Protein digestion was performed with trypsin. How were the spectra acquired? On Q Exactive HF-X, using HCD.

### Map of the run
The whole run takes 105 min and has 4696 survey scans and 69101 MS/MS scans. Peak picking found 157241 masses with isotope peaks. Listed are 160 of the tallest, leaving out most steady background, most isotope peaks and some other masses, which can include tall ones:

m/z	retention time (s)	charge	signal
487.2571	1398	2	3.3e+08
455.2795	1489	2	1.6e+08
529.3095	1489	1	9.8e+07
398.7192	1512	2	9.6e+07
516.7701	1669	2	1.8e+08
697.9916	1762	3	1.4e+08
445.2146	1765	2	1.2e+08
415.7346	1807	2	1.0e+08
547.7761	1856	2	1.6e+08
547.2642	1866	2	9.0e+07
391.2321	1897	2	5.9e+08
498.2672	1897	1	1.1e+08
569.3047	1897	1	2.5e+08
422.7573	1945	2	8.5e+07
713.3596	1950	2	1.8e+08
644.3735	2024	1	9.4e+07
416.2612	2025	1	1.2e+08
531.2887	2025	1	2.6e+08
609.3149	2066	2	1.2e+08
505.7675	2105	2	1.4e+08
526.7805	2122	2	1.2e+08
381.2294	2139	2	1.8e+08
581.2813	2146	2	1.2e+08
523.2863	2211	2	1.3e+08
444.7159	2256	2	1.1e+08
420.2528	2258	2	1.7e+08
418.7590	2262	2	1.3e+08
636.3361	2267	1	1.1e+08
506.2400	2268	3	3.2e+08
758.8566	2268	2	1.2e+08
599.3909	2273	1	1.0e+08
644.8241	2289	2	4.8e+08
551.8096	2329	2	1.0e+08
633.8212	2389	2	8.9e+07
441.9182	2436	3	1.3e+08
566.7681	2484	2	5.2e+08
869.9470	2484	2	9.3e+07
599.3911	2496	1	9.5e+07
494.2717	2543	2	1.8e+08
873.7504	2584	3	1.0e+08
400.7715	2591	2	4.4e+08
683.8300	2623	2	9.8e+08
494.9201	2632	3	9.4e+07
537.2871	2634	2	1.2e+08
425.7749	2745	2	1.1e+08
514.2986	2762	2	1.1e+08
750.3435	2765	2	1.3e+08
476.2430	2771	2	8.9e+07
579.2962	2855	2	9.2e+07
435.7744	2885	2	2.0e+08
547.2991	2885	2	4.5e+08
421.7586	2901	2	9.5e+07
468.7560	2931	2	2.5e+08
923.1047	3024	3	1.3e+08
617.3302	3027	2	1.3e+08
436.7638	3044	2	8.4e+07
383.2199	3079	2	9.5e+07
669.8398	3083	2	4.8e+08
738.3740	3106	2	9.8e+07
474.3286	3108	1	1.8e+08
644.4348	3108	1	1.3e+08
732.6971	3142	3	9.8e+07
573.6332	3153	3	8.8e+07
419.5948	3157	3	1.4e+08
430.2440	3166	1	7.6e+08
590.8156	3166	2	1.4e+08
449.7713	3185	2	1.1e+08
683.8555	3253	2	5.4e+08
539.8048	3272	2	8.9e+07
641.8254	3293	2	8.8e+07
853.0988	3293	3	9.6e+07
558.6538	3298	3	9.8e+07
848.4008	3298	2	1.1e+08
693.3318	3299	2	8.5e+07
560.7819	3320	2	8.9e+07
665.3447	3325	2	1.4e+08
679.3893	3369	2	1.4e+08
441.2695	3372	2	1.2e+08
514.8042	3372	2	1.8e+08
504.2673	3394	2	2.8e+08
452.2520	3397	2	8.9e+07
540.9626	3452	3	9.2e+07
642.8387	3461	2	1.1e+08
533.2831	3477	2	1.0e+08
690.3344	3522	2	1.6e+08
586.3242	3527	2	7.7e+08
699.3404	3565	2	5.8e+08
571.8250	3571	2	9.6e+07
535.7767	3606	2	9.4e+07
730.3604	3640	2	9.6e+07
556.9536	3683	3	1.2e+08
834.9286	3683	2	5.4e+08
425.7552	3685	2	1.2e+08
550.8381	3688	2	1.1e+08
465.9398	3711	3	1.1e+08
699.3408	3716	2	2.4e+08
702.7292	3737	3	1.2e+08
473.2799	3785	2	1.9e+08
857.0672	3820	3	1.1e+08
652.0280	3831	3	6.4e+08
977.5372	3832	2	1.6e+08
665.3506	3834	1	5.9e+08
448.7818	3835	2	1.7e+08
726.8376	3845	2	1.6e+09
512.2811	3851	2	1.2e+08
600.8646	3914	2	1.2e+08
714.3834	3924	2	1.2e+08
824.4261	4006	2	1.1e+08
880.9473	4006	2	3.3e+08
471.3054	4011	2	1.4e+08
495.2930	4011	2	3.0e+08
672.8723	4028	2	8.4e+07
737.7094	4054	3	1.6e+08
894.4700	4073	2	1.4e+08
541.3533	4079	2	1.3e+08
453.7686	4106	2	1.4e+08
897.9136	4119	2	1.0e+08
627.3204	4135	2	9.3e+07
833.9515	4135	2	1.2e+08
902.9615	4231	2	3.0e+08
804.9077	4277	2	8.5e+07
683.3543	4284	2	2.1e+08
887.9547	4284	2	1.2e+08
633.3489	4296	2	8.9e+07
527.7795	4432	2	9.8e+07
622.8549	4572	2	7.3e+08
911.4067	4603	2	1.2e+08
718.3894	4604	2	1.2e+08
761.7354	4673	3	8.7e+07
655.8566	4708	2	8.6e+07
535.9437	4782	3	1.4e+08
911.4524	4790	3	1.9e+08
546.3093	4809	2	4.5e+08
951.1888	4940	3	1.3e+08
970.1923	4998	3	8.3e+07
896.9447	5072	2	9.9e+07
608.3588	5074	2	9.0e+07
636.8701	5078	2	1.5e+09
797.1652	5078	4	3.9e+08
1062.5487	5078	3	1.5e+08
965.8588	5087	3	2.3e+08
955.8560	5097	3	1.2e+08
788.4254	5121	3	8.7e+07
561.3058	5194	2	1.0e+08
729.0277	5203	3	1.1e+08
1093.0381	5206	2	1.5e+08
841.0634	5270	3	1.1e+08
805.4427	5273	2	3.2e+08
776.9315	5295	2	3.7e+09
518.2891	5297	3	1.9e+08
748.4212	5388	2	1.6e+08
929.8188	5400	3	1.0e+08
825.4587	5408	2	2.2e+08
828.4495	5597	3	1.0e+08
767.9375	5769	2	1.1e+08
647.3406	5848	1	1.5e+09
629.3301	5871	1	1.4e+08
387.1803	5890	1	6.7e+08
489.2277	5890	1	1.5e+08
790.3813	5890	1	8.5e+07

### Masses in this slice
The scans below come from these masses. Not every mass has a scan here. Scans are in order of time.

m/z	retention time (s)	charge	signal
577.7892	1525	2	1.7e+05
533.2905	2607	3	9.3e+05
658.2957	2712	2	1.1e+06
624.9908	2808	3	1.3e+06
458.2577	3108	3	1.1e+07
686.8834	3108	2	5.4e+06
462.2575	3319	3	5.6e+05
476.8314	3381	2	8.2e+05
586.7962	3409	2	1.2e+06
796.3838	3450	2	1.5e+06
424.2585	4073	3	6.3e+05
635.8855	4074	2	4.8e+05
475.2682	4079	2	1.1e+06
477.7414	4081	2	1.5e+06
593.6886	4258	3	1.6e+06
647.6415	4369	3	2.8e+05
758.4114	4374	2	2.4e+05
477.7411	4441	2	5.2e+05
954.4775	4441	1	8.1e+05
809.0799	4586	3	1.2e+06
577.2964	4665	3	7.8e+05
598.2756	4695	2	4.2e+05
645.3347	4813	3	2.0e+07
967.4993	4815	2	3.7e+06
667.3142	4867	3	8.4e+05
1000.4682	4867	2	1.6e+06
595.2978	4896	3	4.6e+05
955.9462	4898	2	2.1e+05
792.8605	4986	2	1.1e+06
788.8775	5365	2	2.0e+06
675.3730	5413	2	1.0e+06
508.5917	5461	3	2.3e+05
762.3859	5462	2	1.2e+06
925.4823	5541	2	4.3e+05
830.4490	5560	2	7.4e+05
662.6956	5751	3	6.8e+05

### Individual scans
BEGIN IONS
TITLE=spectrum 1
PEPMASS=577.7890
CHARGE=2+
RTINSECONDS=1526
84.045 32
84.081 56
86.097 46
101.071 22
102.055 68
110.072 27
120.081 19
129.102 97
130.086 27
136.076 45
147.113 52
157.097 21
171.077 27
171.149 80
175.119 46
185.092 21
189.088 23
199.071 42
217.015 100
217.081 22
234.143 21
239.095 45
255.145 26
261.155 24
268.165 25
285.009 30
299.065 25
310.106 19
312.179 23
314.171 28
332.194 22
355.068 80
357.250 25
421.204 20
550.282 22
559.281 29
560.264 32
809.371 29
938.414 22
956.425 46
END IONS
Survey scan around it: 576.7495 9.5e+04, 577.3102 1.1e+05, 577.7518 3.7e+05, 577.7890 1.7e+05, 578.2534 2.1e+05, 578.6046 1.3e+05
Ions assigned: y1 +R 175.119; y2 +H 312.179; y4 +TH 550.282; y6^2 +YQ 421.204; y7 +D 956.425; b3 +VVD 314.171; y7-H2O 938.414; a2 171.149; Q-NH3 immonium 84.045; Q immonium 101.071; H immonium 110.072; Y immonium 136.076
Candidates:
1. VVDYQTHHR: secure, 98%

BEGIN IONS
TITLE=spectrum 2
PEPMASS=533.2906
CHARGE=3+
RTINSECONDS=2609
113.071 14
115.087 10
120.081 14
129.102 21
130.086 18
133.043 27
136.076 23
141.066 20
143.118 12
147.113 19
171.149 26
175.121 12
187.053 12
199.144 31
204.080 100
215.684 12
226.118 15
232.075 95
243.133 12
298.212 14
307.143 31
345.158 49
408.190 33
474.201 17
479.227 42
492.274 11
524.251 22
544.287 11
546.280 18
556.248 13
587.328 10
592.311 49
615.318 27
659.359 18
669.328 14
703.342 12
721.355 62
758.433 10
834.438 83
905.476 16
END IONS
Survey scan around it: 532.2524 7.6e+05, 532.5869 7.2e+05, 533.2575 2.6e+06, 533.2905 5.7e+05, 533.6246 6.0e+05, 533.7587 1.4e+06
Ions assigned: y1 +R 175.121; y4 +FSH 546.280; y5 +L 659.359; y6 +V 758.433; y8^2 +PQ 492.274; b5 544.287; b6 +A 615.318; a6 587.328; F immonium 120.081
Candidates:
1. RASQTAPQVLFSHR: probable, 90%

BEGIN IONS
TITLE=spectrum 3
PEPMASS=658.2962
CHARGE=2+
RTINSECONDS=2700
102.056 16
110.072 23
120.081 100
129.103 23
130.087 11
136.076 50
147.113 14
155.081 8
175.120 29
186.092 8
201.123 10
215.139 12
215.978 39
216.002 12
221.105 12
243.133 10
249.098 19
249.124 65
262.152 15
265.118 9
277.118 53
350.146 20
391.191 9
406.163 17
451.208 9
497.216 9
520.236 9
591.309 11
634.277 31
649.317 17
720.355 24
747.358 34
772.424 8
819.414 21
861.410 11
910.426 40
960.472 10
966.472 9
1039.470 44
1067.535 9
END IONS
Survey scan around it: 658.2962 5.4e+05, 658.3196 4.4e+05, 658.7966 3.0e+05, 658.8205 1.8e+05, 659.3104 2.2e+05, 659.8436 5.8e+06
Ions assigned: y1 +R 175.120; y2 +S 262.152; y3 +E 391.191; y4 +E 520.236; y5 +N 634.277; y6 +L 747.358; y7 +Y 910.426; y8 +E 1039.470; b2 +FE 277.118; b3 +E 406.163; a2 249.124; E immonium 102.056; F immonium 120.081; Y immonium 136.076
Candidates:
1. FEEYLNEESR: secure, 99%

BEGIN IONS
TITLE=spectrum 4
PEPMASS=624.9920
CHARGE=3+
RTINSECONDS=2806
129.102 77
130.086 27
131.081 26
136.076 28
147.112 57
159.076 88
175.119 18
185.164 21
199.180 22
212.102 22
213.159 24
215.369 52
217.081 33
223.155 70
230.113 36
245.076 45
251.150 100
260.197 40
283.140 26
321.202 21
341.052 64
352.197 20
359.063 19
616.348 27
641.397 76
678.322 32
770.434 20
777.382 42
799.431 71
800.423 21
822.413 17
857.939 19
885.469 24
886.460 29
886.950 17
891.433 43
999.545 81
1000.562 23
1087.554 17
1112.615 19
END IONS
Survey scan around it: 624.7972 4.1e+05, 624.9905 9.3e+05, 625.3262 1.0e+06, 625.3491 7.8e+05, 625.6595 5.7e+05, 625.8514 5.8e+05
Ions assigned: no assignments
Candidates: unknown

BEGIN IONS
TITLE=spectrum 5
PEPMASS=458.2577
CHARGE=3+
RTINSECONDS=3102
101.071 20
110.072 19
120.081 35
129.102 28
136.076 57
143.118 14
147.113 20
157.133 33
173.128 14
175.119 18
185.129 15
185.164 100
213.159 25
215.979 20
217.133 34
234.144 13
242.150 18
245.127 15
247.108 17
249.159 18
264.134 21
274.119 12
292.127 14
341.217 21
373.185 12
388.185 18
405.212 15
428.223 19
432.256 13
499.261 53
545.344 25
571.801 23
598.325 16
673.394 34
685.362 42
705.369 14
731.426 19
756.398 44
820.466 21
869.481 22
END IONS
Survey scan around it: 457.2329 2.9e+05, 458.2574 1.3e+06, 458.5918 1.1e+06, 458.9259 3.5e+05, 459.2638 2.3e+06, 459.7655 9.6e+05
Ions assigned: y1 +K 147.113; y2 +S 234.144; y4 +GH 428.223; y5 +A 499.261; y6 +V 598.325; y7 +S 685.362; y8 +A 756.398; y9 +L 869.481; b2 +VI 213.159; b3 +Q 341.217; y1-H2O 129.102; y11-H2O^2 571.801; a2 185.164; internal LA-CO 157.133; internal LA 185.129; internal IQ 242.150; internal QY-CO 264.134; internal QY 292.127; internal IQY 405.212; Q immonium 101.071; H immonium 110.072; Y immonium 136.076
Candidates:
1. VIQYLASVAGHSK: secure, 99%

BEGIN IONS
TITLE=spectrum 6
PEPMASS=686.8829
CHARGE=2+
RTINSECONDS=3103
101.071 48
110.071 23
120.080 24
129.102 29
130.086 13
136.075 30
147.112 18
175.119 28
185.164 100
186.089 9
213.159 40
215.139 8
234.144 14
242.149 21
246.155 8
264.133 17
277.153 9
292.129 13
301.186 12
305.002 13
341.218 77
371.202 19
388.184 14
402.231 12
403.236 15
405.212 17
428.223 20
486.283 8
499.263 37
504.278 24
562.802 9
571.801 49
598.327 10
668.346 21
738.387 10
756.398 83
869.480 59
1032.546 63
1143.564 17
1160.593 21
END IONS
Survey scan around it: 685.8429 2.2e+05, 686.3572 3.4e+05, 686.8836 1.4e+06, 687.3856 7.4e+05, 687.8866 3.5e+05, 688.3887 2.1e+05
The same neutral mass as scan 5, in a different charge state and at about the same time. Recurring here: scan 5's b3, y1, y2, y4, y5, y6, y8 and y9.
Ions assigned: y1 +K 147.112; y2 +S 234.144; y3 +H 371.202; y4 +G 428.223; y5 +A 499.263; y6 +V 598.327; y8 +AS 756.398; y9 +L 869.480; y10 +Y 1032.546; y11 +Q 1160.593; b2 +VI 213.159; b3 +Q 341.218; b4 +Y 504.278; y1-H2O 129.102; y1-NH3 130.086; y8-H2O 738.387; y11-NH3 1143.564; y11-H2O^2 571.801; a2 185.164; internal IQ 242.149; internal QY-CO 264.133; internal YL 277.153; internal QY 292.129; internal IQY 405.212; Q immonium 101.071; H immonium 110.071; Y immonium 136.075
Candidates:
1. VIQYLASVAGHSK: secure, 99%

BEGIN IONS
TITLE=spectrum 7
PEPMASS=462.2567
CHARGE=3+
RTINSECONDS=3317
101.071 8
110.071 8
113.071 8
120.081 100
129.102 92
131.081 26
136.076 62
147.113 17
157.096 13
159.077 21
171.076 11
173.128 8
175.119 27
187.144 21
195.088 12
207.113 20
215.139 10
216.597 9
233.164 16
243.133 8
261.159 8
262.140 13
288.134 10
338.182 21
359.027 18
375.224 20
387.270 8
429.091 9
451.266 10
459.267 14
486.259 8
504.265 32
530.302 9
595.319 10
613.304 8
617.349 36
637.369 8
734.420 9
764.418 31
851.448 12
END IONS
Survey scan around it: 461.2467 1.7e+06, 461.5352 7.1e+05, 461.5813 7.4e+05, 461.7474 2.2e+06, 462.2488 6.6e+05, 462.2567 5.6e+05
Ions assigned: y1 +R 175.119; y3 +VI 387.270; y5 +SY 637.369; y6 +P 734.420; b2 +TI 215.139; a2 187.144; H immonium 110.071; Y immonium 136.076
Candidates:
1. TIGHLEPSYVIR: probable, 90%

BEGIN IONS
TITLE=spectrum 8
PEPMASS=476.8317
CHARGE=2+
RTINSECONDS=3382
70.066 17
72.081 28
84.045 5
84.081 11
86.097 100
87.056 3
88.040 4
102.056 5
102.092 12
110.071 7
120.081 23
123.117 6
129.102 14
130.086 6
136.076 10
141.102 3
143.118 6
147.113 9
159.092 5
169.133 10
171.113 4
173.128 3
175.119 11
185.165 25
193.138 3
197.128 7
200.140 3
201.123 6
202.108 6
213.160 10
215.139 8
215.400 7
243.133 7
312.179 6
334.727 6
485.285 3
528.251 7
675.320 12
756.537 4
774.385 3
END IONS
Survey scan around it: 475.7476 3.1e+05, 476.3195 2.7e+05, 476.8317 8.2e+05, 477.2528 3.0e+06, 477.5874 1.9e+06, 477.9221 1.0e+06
Ions assigned: no assignments
Candidates: no peptide assigned

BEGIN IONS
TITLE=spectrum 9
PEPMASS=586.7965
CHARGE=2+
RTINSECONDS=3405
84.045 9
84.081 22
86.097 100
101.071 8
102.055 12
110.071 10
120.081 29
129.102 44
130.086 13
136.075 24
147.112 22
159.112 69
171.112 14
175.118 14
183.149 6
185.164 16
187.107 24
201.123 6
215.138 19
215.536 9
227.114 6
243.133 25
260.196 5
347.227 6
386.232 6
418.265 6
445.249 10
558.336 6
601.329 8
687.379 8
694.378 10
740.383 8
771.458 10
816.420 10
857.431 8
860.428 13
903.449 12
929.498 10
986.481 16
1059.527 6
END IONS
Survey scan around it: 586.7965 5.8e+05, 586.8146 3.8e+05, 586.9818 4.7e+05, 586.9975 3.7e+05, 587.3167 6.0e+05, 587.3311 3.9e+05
Ions assigned: y1 +K 147.112; y2 +L 260.196; y3 +S 347.227; y4 +A 418.265; y6 +FE 694.378; y7 +Y 857.431; y8 +E 986.481; b2 +SV 187.107; y1-H2O 129.102; y1-NH3 130.086; a2 159.112; internal SL 201.123; E-H2O immonium 84.045; K-NH3 immonium 84.081; L/I immonium 86.097; E immonium 102.055; F immonium 120.081; Y immonium 136.075
Candidates:
1. SVEYFEASLK: secure, 99%

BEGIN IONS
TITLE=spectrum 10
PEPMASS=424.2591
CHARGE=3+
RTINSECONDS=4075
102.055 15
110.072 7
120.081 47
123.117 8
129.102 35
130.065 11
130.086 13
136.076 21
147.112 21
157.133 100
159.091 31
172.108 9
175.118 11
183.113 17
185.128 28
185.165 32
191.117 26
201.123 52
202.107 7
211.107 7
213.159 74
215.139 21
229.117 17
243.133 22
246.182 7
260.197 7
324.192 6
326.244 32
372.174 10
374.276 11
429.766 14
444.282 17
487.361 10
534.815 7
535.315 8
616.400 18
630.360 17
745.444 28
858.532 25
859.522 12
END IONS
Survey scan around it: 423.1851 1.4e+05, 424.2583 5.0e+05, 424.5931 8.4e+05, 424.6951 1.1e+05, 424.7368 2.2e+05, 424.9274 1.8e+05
Ions assigned: y1 +K 147.112; y2 +V 246.182; y3 +K 374.276; y4 +I 487.361; y5 +E 616.400; y6 +E 745.444; y7 +L 858.532; y7^2 429.766; b2 +AL 185.128; y1-H2O 129.102; y1-NH3 130.086; y9-H2O^2 534.815; y9-NH3^2 535.315; a2 157.133; internal LEE 372.174; E immonium 102.055
Candidates:
1. ALEVLEEIKVK: secure, 99%

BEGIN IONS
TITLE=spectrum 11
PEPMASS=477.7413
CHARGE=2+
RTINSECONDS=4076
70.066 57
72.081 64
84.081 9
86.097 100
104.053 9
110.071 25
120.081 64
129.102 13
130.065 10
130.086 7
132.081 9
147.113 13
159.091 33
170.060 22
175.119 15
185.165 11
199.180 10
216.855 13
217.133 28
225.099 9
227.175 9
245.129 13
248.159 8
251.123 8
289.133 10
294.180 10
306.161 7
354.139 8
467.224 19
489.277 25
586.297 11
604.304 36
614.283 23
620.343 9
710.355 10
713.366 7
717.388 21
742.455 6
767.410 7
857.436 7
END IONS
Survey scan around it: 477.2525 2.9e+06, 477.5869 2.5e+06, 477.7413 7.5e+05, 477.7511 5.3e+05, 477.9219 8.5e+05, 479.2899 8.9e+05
Ions assigned: y1 +K 147.113; y2 +F 294.180; y6 710.355; b2 +PF 245.129; y1-H2O 129.102; y1-NH3 130.086; a2 217.133; P immonium 70.066; V immonium 72.081; K-NH3 immonium 84.081; M immonium 104.053; F immonium 120.081
Candidates:
1. PFVADMFK: favoured, 75%

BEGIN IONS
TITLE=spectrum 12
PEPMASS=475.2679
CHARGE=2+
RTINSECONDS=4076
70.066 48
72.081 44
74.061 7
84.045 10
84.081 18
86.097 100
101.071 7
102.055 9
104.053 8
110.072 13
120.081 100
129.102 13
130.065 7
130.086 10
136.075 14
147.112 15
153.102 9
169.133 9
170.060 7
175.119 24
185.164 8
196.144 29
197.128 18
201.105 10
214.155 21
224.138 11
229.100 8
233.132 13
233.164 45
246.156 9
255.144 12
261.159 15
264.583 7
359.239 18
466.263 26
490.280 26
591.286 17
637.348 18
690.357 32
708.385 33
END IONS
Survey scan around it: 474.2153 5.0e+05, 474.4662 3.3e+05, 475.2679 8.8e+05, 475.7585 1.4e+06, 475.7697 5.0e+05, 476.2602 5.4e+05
Ions assigned: y1 +R 175.119; y2 +A 246.156; y3 +L 359.239; y4 +M 490.280; y5 +F 637.348; y6 +A 708.385; b2-H2O 224.138; a1 101.071; a2 214.155; prec-H2O^2 466.263; Q-NH3 immonium 84.045; L/I immonium 86.097; M immonium 104.053; F immonium 120.081
Candidates:
1. QLAFMLAR: secure, 99%

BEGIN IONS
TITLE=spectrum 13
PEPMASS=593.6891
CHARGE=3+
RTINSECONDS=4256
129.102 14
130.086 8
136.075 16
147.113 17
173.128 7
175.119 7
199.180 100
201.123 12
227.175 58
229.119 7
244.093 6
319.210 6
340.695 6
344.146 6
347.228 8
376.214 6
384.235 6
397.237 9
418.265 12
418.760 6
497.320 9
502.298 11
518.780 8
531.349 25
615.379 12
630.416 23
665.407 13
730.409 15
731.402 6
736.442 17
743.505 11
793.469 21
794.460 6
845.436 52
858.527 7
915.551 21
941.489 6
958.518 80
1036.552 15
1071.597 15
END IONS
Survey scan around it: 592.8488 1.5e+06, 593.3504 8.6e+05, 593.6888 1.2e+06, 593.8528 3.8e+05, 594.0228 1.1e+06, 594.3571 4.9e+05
Ions assigned: y1 +K 147.113; y3 +TV 347.228; y4 +A 418.265; y5 +L 531.349; y6 +V 630.416; y7 +L 743.505; y8 +D 858.527; y9 +G 915.551; b3 +LNR 384.235; b4 +L 497.320; b6 +PA 665.407; b7 +A 736.442; b8 +G 793.469; b8^2 397.237; b11 +AGD 1036.552; b11^2 518.780; y1-H2O 129.102; y1-NH3 130.086; y4-NH3^2 201.123; internal AGD 244.093
Candidates:
1. LNRLPAAGAGDLVLATVK: secure, 99%

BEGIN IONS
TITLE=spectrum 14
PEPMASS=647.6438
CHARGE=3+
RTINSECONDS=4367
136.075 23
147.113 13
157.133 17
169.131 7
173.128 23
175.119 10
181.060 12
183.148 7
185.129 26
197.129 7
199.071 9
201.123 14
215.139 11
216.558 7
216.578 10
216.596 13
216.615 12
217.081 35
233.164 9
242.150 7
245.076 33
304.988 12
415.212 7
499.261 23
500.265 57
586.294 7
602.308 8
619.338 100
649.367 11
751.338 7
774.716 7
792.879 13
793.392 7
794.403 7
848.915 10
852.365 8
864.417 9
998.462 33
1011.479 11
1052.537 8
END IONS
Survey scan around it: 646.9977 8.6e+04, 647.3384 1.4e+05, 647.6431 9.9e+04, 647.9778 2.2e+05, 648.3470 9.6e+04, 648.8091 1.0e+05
Ions assigned: no assignments
Candidates: unassigned

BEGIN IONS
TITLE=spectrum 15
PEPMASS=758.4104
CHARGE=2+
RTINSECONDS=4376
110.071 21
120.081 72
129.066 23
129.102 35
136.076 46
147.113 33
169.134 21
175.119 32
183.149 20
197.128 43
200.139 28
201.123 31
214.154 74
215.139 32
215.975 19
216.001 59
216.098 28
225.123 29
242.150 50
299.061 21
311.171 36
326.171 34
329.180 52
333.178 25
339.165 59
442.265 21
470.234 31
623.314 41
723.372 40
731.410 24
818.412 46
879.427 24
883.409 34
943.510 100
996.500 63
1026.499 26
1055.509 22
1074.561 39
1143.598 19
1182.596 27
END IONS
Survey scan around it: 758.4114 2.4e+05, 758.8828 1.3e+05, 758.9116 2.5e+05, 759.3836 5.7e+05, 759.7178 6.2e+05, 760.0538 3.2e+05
Ions assigned: y1 +K 147.113; y9 943.510; y10 +M 1074.561; b2 +LS 201.123; b3 +Q 329.180; b4 +L 442.265; y1-H2O 129.102; b3-H2O 311.171
Candidates:
1. LSQLMPDVIAATEK: probable, 90%

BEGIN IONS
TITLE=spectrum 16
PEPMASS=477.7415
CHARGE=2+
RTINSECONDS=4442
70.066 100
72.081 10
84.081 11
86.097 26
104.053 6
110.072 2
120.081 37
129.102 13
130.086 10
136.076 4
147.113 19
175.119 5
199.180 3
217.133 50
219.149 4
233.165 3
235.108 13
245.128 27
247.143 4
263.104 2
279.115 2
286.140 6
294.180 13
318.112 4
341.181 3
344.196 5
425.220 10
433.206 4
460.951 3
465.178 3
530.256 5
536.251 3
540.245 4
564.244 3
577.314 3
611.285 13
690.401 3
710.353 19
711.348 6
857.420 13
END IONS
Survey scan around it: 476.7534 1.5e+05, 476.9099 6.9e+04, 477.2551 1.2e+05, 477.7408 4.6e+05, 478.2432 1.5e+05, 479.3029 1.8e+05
Ions assigned: y1 +K 147.113; y2 +F 294.180; y3 +M 425.220; y4 +D 540.245; y5 +A 611.285; y6 +V 710.353; y7 +F 857.420; b2 +PF 245.128; b3 +V 344.196; b5 +AD 530.256; y1-H2O 129.102; y1-NH3 130.086; a2 217.133; internal FV-CO 219.149; internal FV 247.143; internal MF 279.115; internal VAD 286.140; internal ADM 318.112; internal FVAD 433.206; internal ADMF 465.178; P immonium 70.066; V immonium 72.081; K-NH3 immonium 84.081; M immonium 104.053; F immonium 120.081
Candidates:
1. PFVADMFK: secure, 99%

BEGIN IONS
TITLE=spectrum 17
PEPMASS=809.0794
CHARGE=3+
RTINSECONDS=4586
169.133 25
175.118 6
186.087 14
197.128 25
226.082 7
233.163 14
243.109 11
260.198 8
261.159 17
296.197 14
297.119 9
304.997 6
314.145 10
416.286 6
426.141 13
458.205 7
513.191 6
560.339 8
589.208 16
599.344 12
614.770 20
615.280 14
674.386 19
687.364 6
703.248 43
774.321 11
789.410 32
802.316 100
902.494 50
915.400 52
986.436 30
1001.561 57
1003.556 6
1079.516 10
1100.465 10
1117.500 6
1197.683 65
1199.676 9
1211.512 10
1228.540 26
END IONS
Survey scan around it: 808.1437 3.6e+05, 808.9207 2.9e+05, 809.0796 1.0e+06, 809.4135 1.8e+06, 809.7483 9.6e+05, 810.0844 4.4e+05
Ions assigned: y2 +IK 260.198; y4 +GV 416.286; y6 +GS 560.339; y7 +N 674.386; y8 +D 789.410; y9 +I 902.494; y10 +V 1001.561; y12 +PV 1197.683; y12^2 599.344; b3 +[Acetyl]-MDH 426.141; b4 +Y 589.208; b5 +N 703.248; b6 +V 802.316; b7 +I 915.400; b7^2 458.205; b8 +A 986.436; b10 +NQ 1228.540; b10^2 614.770; b10-NH3 1211.512; a6 774.321; internal PV-CO 169.133; internal AN 186.087; internal PV 197.128; internal NQ 243.109; internal PVV 296.197; internal ANQ 314.145
Candidates:
1. [Acetyl]-MDHYNVIANQPVVIDNGSGVIK: secure, 99%

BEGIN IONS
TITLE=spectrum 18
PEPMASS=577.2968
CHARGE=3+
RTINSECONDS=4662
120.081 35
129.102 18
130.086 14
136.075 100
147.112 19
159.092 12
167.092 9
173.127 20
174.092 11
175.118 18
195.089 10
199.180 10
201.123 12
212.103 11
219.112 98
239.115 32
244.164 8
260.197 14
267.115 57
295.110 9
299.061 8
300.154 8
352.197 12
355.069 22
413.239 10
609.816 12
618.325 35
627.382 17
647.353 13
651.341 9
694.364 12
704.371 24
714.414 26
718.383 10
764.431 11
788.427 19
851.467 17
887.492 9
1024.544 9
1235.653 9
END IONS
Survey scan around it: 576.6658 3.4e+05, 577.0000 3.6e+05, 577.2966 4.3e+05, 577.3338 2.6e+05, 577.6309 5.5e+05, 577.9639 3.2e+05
Ions assigned: y1 +K 147.112; y2 +I 260.197; y4^2 +NI 244.164; y6 +WD 788.427; y7 +V 887.492; y8 +H 1024.544; y10 +PN 1235.653; y10^2 618.325; y12^2 +SL 718.383; b2 +YM 295.110; y1-H2O 129.102; y1-NH3 130.086; y10-NH3^2 609.816; a2 267.115; internal SL-CO 173.127; internal SL 201.123; internal PN 212.103; Y immonium 136.075; W immonium 159.092
Candidates:
1. YMSLPNHVWDNIIK: secure, 99%

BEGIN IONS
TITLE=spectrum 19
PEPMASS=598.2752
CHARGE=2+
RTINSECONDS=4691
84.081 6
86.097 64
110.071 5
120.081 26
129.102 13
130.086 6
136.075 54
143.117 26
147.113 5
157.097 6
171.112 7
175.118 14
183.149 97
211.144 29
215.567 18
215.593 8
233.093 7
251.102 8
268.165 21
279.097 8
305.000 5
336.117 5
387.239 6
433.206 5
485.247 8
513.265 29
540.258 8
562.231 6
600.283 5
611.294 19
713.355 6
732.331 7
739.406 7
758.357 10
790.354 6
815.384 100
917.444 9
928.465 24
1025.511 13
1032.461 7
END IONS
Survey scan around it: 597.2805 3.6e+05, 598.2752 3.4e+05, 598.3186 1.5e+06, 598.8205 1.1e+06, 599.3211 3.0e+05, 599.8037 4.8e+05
Ions assigned: y1 +R 175.118; y3 +FY 485.247; y4 +D 600.283; y5 +L 713.355; y7 +GF 917.444; y8 +D 1032.461; b2 +YD 279.097; b3 +G 336.117; a2 251.102; internal DGFL 433.206; L/I immonium 86.097; F immonium 120.081; Y immonium 136.075
Candidates:
1. YDGFLDFYR: secure, 99%

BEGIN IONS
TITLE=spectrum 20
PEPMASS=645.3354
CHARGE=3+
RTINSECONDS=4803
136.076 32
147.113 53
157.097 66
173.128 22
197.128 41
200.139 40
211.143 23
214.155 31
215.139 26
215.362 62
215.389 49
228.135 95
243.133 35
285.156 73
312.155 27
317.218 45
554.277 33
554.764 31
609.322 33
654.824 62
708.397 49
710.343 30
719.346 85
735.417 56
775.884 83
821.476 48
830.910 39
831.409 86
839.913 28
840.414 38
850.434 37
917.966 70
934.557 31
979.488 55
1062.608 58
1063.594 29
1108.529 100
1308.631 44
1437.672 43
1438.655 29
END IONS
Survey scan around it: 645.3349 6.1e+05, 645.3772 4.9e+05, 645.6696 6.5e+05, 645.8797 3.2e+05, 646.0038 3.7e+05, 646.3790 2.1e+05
Ions assigned: y1 +K 147.113; y3 +GL 317.218; y6 +FRD 735.417; y7 +D 850.434; y8 +E 979.488; y11 +TID 1308.631; y11^2 654.824; y12 +E 1437.672; y12^2 719.346; y13^2 +I 775.884; y14^2 +Q 839.913; y16^2 +GV 917.966; b2 +VG 157.097; y12-H2O^2 710.343; y14-H2O^2 830.910; y14-NH3^2 831.409; b6-NH3 609.322; internal TI-H2O 197.128; internal VQ-CO 200.139; internal TI 215.139; internal VQ 228.135; internal IE 243.133; internal GVQ 285.156; y14^2 iso1 840.414
Candidates:
1. VGVQIETIDEDFRDGLK: secure, 99%

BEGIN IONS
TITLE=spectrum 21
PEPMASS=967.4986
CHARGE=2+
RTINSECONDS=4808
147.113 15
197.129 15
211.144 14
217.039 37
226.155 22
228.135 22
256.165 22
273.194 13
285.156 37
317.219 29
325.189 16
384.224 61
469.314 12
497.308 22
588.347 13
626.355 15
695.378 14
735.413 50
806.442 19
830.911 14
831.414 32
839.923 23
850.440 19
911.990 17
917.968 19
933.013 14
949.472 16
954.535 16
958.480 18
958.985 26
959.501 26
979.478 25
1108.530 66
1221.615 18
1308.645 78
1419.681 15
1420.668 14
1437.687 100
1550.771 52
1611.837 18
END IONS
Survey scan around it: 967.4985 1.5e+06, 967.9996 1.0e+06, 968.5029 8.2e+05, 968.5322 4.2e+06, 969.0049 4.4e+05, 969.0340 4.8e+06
The same neutral mass as scan 20, at another charge and at about the same time. Recurring here: that scan's y3, y6, y7, y8, y11, y12, y14^2 and y16^2.
Ions assigned: y1 +K 147.113; y3 +GL 317.219; y5 +RD 588.347; y6 +F 735.413; y7 +D 850.440; y8 +E 979.478; y11 +TID 1308.645; y12 +E 1437.687; y13 +I 1550.771; y14^2 +Q 839.923; y16^2 +GV 917.968; b3 +VGV 256.165; b4 +Q 384.224; b5 +I 497.308; b6 +E 626.355; y12-H2O 1419.681; y12-NH3 1420.668; y14-H2O^2 830.911; y14-NH3^2 831.414; a5 469.314; prec-NH3^2 958.985; internal VQ 228.135; internal GVQ 285.156
Candidates:
1. VGVQIETIDEDFRDGLK: secure, 99%

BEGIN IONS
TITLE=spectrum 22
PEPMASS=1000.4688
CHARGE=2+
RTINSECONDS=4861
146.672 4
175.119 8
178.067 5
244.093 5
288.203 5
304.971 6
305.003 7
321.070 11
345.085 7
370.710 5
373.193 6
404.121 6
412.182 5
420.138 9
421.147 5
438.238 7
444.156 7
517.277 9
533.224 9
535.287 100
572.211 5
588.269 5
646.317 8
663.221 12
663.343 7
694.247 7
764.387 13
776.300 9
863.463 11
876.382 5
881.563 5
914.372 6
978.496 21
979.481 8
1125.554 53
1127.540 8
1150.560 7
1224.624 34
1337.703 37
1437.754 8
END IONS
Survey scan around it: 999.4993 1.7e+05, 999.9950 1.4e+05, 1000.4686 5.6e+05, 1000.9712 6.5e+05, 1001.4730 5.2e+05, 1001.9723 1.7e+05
Ions assigned: y4 438.238; y5 +P 535.287; y6 +Q 663.343; y7 +T 764.387; y8 +V 863.463; y9 +D 978.496; y10 +F 1125.554; y11 +V 1224.624; y12 +L 1337.703; b3 +GAD 244.093; b4 +C[Carbamidomethyl] 404.121; b6 +C[Carbamidomethyl]V 663.221; b7 +L 776.300; y5-H2O 517.277; y6-NH3 646.317; internal C[Carbamidomethyl]C[Carbamidomethyl] 321.070; internal C[Carbamidomethyl]C[Carbamidomethyl]V 420.138; internal C[Carbamidomethyl]C[Carbamidomethyl]VL 533.224
Candidates:
1. GADC[Carbamidomethyl]C[Carbamidomethyl]VLVFDVTQPGSFK: secure, 99%

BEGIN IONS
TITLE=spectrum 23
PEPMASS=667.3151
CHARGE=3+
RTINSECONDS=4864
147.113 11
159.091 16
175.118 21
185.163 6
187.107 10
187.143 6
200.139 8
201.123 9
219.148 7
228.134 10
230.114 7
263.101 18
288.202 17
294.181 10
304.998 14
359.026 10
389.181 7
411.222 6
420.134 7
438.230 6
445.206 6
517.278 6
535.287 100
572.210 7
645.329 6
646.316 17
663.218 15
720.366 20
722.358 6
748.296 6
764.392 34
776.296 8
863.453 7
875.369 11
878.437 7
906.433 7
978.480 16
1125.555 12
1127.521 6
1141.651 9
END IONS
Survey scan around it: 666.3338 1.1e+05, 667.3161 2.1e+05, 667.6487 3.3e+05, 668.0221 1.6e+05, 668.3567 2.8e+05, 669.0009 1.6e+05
Same neutral mass as scan 22, in a different charge state and at about the same time. The peaks in common include that scan's b6, b7, y4, y5, y7, y8, y9 and y10.
Ions assigned: y1 +K 147.113; y2 +F 294.181; y4 +GS 438.230; y5 +P 535.287; y7 +TQ 764.392; y8 +V 863.453; y9 +D 978.480; y10 +F 1125.555; b6 663.218; b7 +L 776.296; b8 +V 875.369; y5-H2O 517.278; y6-H2O 645.329; y6-NH3 646.316; internal VT 201.123; internal TQ 230.114; internal FD 263.101; internal PGSF 389.181; internal C[Carbamidomethyl]C[Carbamidomethyl]V 420.134
Candidates:
1. GADC[Carbamidomethyl]C[Carbamidomethyl]VLVFDVTQPGSFK: secure, 99%

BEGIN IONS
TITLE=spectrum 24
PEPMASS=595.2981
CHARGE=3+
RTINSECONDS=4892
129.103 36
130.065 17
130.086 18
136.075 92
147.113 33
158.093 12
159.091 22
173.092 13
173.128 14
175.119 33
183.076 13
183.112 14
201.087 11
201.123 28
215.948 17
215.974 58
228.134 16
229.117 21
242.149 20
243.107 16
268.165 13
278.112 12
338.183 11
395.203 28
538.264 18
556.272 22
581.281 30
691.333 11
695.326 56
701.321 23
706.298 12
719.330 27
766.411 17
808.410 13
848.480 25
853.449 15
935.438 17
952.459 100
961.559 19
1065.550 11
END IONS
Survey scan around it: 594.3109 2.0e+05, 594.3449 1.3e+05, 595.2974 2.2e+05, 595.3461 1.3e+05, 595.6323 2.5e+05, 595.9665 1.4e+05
Ions assigned: y1 +R 175.119; y2 +Y 338.183; y3 +G 395.203; y4 +W 581.281; y5 +N 695.326; y6 +L 808.410; y8 +GS 952.459; y9 +I 1065.550; b2 +EA 201.087; b5 +IQN 556.272; b6 +Y 719.330; y1-NH3 158.093; y8-NH3 935.438; b2-H2O 183.076; b5-H2O 538.264; b6-H2O 701.321; a2 173.092; internal SL-CO 173.128; internal SL-H2O 183.112; internal SL 201.123; internal LN 228.134; internal IQ 242.149; internal QN 243.107; internal NY 278.112; Y immonium 136.075; W immonium 159.091
Candidates:
1. EAIQNYIGSLNWGYR: secure, 99%

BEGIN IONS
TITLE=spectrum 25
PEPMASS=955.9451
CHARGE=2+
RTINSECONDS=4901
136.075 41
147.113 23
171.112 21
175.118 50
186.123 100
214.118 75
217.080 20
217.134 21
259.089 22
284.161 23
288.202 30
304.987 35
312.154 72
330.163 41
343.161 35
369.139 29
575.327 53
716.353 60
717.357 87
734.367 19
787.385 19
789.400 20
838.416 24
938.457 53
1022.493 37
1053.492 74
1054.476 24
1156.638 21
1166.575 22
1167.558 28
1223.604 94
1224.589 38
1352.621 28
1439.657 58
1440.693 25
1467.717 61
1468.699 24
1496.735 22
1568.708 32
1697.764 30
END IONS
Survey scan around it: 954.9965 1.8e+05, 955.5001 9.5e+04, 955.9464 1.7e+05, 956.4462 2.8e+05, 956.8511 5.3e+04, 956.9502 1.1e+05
Ions assigned: y1 +R 175.118; y2 +L 288.202; y4 +WT 575.327; y7 +TFD 938.457; y8 +D 1053.492; y9 +L 1166.575; y10 +G 1223.604; y12 +SE 1439.657; y13 +E 1568.708; y14 +E 1697.764; b2 +NV 214.118; b3 +E 343.161; a2 186.123; internal GL 171.112; internal ES 217.080; internal EE 259.089; internal LDT-H2O 312.154; internal LDT 330.163
Candidates:
1. NVEESEGLDTFDWTLR: secure, 99%

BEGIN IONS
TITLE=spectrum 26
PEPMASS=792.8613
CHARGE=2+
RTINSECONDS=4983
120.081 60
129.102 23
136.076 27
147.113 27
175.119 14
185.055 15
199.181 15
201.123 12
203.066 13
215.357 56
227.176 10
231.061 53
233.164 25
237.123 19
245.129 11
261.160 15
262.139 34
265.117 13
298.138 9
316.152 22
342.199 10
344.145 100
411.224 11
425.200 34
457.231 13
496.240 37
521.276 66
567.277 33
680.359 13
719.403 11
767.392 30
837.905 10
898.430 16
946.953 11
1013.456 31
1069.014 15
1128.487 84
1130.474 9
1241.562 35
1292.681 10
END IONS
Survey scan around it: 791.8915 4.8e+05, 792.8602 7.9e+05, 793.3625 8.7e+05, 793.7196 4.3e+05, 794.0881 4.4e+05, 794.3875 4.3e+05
Ions assigned: y1 +K 147.113; y2 +D 262.139; y3 +Y 425.200; y4 +A 496.240; y5 +A 567.277; y6 +L 680.359; y7 +S 767.392; y8 +M 898.430; y9 +D 1013.456; y10 +D 1128.487; y11 +L 1241.562; b2 +DD 231.061; b3 +L 344.145; b4 +L 457.231; y1-H2O 129.102; a2 203.066; a3 316.152; internal LL-CO 199.181; internal SL 201.123; internal LL 227.176; internal DLL 342.199; Y immonium 136.076
Candidates:
1. DDLLDDMSLAAYDK: secure, 99%

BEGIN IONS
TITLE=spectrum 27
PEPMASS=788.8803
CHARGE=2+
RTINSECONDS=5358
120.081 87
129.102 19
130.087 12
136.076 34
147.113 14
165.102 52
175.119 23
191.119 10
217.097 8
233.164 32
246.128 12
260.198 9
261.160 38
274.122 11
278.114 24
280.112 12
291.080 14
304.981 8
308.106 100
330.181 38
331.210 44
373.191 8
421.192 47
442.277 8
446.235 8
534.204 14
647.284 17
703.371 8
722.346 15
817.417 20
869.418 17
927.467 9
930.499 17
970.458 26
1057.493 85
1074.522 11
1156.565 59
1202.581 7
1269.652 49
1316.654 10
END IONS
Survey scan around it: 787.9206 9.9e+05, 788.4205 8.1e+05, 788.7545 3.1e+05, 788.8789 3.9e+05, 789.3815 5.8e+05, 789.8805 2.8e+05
Ions assigned: y1 +R 175.119; y3 +GV 331.210; y4 +D 446.235; y6 +FE 722.346; y7 +F 869.418; y8 +T 970.458; y9 +S 1057.493; y10 +V 1156.565; y11 +L 1269.652; b2 +FC[Carbamidomethyl] 308.106; b3 +L 421.192; a2 280.112; internal C[Carbamidomethyl]L-CO 246.128; internal C[Carbamidomethyl]L 274.122; internal C[Carbamidomethyl]LV 373.191; F immonium 120.081
Candidates:
1. FC[Carbamidomethyl]LVSTFFEDGVR: secure, 99%

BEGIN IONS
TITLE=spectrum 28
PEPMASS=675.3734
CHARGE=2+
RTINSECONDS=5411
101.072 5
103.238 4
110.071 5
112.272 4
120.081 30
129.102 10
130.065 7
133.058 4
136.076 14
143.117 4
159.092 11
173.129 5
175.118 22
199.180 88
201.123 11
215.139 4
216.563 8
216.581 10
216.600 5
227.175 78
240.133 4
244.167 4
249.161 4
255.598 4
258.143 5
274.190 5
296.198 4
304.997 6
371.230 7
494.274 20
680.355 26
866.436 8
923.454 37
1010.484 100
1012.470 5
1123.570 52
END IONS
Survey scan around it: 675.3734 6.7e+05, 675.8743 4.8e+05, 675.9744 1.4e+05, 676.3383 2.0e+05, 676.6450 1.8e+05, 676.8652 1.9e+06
Ions assigned: y1 +R 175.118; y2 +V 274.190; y4 +GY 494.274; y5 +W 680.355; y6 +W 866.436; y7 +G 923.454; y8 +S 1010.484; y9 +I 1123.570; b2 +LL 227.175; a2 199.180; internal IS-CO 173.129; internal IS 201.123; internal ISG-H2O 240.133; internal ISG 258.143; internal LISG 371.230; Y immonium 136.076; W immonium 159.092
Candidates:
1. LLISGWWGYVR: secure, 99%

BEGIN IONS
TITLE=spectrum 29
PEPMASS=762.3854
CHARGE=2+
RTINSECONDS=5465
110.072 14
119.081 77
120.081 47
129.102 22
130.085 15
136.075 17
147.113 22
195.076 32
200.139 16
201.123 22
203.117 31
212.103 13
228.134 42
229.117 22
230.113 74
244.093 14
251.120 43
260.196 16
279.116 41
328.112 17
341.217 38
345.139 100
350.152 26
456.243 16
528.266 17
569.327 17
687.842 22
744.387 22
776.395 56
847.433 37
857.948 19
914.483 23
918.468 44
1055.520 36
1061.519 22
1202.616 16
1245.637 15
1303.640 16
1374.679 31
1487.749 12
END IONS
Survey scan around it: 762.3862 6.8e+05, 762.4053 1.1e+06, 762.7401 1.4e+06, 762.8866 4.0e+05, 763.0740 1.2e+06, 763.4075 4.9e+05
Ions assigned: y1 +K 147.113; y9 1061.519; y11 +AI 1245.637; b2 +FM 279.116; b3 +A 350.152; y1-H2O 129.102; y1-NH3 130.085; a2 251.120; F immonium 120.081
Candidates:
1. FMAINDLMAELQK: probable, 90%

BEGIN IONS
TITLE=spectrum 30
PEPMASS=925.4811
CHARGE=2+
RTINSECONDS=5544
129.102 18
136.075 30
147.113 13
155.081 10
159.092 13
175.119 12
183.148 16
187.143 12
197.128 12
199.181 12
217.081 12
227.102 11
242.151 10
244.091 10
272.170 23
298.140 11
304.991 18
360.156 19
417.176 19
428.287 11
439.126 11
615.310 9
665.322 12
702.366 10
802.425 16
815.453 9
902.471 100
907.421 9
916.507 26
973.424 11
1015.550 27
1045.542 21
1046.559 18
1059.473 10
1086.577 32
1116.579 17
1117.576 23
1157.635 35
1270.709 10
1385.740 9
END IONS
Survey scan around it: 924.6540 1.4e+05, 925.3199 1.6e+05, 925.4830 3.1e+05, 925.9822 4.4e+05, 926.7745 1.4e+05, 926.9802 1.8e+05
Ions assigned: y1 +R 175.119; y2 +P 272.170; y8 902.471; y9 +I 1015.550; y10 +A 1086.577; y11 +A 1157.635; y12 +L 1270.709; y13 +D 1385.740; b10 1045.542; internal GP 155.081; internal EP 227.102; internal IGA 242.151; internal PFD 360.156; internal GPFD 417.176; internal PFDLAA 615.310; Y immonium 136.075
Candidates:
1. YGPFDLAAIPIGAYEPR: secure, 99%

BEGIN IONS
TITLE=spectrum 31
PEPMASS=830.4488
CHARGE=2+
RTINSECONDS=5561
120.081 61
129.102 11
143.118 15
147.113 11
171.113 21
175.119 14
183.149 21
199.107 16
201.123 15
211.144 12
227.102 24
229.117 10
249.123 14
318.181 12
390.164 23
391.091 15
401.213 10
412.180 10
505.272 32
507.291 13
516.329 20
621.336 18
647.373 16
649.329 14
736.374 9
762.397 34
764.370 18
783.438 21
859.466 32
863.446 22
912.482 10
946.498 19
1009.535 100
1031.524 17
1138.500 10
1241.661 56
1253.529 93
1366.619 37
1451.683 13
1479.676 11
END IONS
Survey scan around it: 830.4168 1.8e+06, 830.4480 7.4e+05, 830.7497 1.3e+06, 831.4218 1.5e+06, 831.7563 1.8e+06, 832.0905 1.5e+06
Ions assigned: y1 +R 175.119; y8 1031.524; y10 +PI 1241.661; y10^2 621.336; b2 +AV 171.113; b3 +F 318.181; a2 143.118; F immonium 120.081
Candidates:
1. AVFTPINNLESLWR: probable, 90%
Another precursor seems to contribute: RVFIMDTC[Carbamidomethyl]DDLIPEYLNFVK, charge 3, m/z 830.08; its peaks: y1 147.113; y4 507.291; b4 516.329; b5 647.373; b6 762.397; y6 783.438; b7 863.446; y7 912.482; y8 1009.535; b9 1138.500; b10 1253.529; b11 1366.619

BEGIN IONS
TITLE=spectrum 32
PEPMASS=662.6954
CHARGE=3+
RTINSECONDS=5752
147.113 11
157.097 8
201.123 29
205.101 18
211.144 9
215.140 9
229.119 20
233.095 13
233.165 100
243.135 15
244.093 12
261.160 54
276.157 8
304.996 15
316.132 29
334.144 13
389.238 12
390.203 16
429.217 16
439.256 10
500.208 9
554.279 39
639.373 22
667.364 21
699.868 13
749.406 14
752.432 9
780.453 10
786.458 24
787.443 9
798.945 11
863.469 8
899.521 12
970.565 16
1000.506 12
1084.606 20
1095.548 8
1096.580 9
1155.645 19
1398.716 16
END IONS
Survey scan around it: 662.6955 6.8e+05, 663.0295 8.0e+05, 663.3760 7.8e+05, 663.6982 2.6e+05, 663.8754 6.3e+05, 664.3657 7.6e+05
Ions assigned: y1 +K 147.113; y2 +E 276.157; y3 +L 389.238; y5 +HL 639.373; y6 +F 786.458; y7 +I 899.521; y8 +A 970.565; y9 +N 1084.606; y10 +A 1155.645; y12 +DQ 1398.716; y12^2 699.868; y13^2 +V 749.406; y14^2 +V 798.945; y15^2 +E 863.469; b2 +FL 261.160; b3 +E 390.203; a2 233.165; internal EV-CO 201.123; internal LE-CO 215.140; internal EV 229.119; internal LE 243.135; internal DQ 244.093
Candidates:
1. FLEVVDQANAIFHLLEK: secure, 99%

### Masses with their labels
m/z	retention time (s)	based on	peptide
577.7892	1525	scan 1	VVDYQTHHR
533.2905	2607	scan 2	RASQTAPQVLFSHR
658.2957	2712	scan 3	FEEYLNEESR
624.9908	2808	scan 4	unknown
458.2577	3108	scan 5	VIQYLASVAGHSK
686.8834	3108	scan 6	VIQYLASVAGHSK
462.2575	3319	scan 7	TIGHLEPSYVIR
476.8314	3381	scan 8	unknown
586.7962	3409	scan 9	SVEYFEASLK
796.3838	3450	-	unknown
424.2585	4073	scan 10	ALEVLEEIKVK
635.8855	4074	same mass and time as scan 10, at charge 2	ALEVLEEIKVK
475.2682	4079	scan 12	QLAFMLAR
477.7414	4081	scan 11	PFVADMFK (uncertain)
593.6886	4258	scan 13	LNRLPAAGAGDLVLATVK
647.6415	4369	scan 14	unknown
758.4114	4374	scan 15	LSQLMPDVIAATEK
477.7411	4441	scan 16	PFVADMFK
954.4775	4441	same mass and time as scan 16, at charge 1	PFVADMFK
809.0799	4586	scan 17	[Acetyl]-MDHYNVIANQPVVIDNGSGVIK
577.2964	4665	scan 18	YMSLPNHVWDNIIK
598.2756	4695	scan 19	YDGFLDFYR
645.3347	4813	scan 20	VGVQIETIDEDFRDGLK
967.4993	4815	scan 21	VGVQIETIDEDFRDGLK
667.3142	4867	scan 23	GADC[Carbamidomethyl]C[Carbamidomethyl]VLVFDVTQPGSFK
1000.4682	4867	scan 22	GADC[Carbamidomethyl]C[Carbamidomethyl]VLVFDVTQPGSFK
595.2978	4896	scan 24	EAIQNYIGSLNWGYR
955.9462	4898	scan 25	NVEESEGLDTFDWTLR
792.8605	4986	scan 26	DDLLDDMSLAAYDK
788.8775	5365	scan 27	FC[Carbamidomethyl]LVSTFFEDGVR
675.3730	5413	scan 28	LLISGWWGYVR
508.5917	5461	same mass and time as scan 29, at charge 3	FMAINDLMAELQK
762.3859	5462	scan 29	FMAINDLMAELQK
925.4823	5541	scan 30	YGPFDLAAIPIGAYEPR
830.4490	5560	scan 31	AVFTPINNLESLWR
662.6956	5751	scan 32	FLEVVDQANAIFHLLEK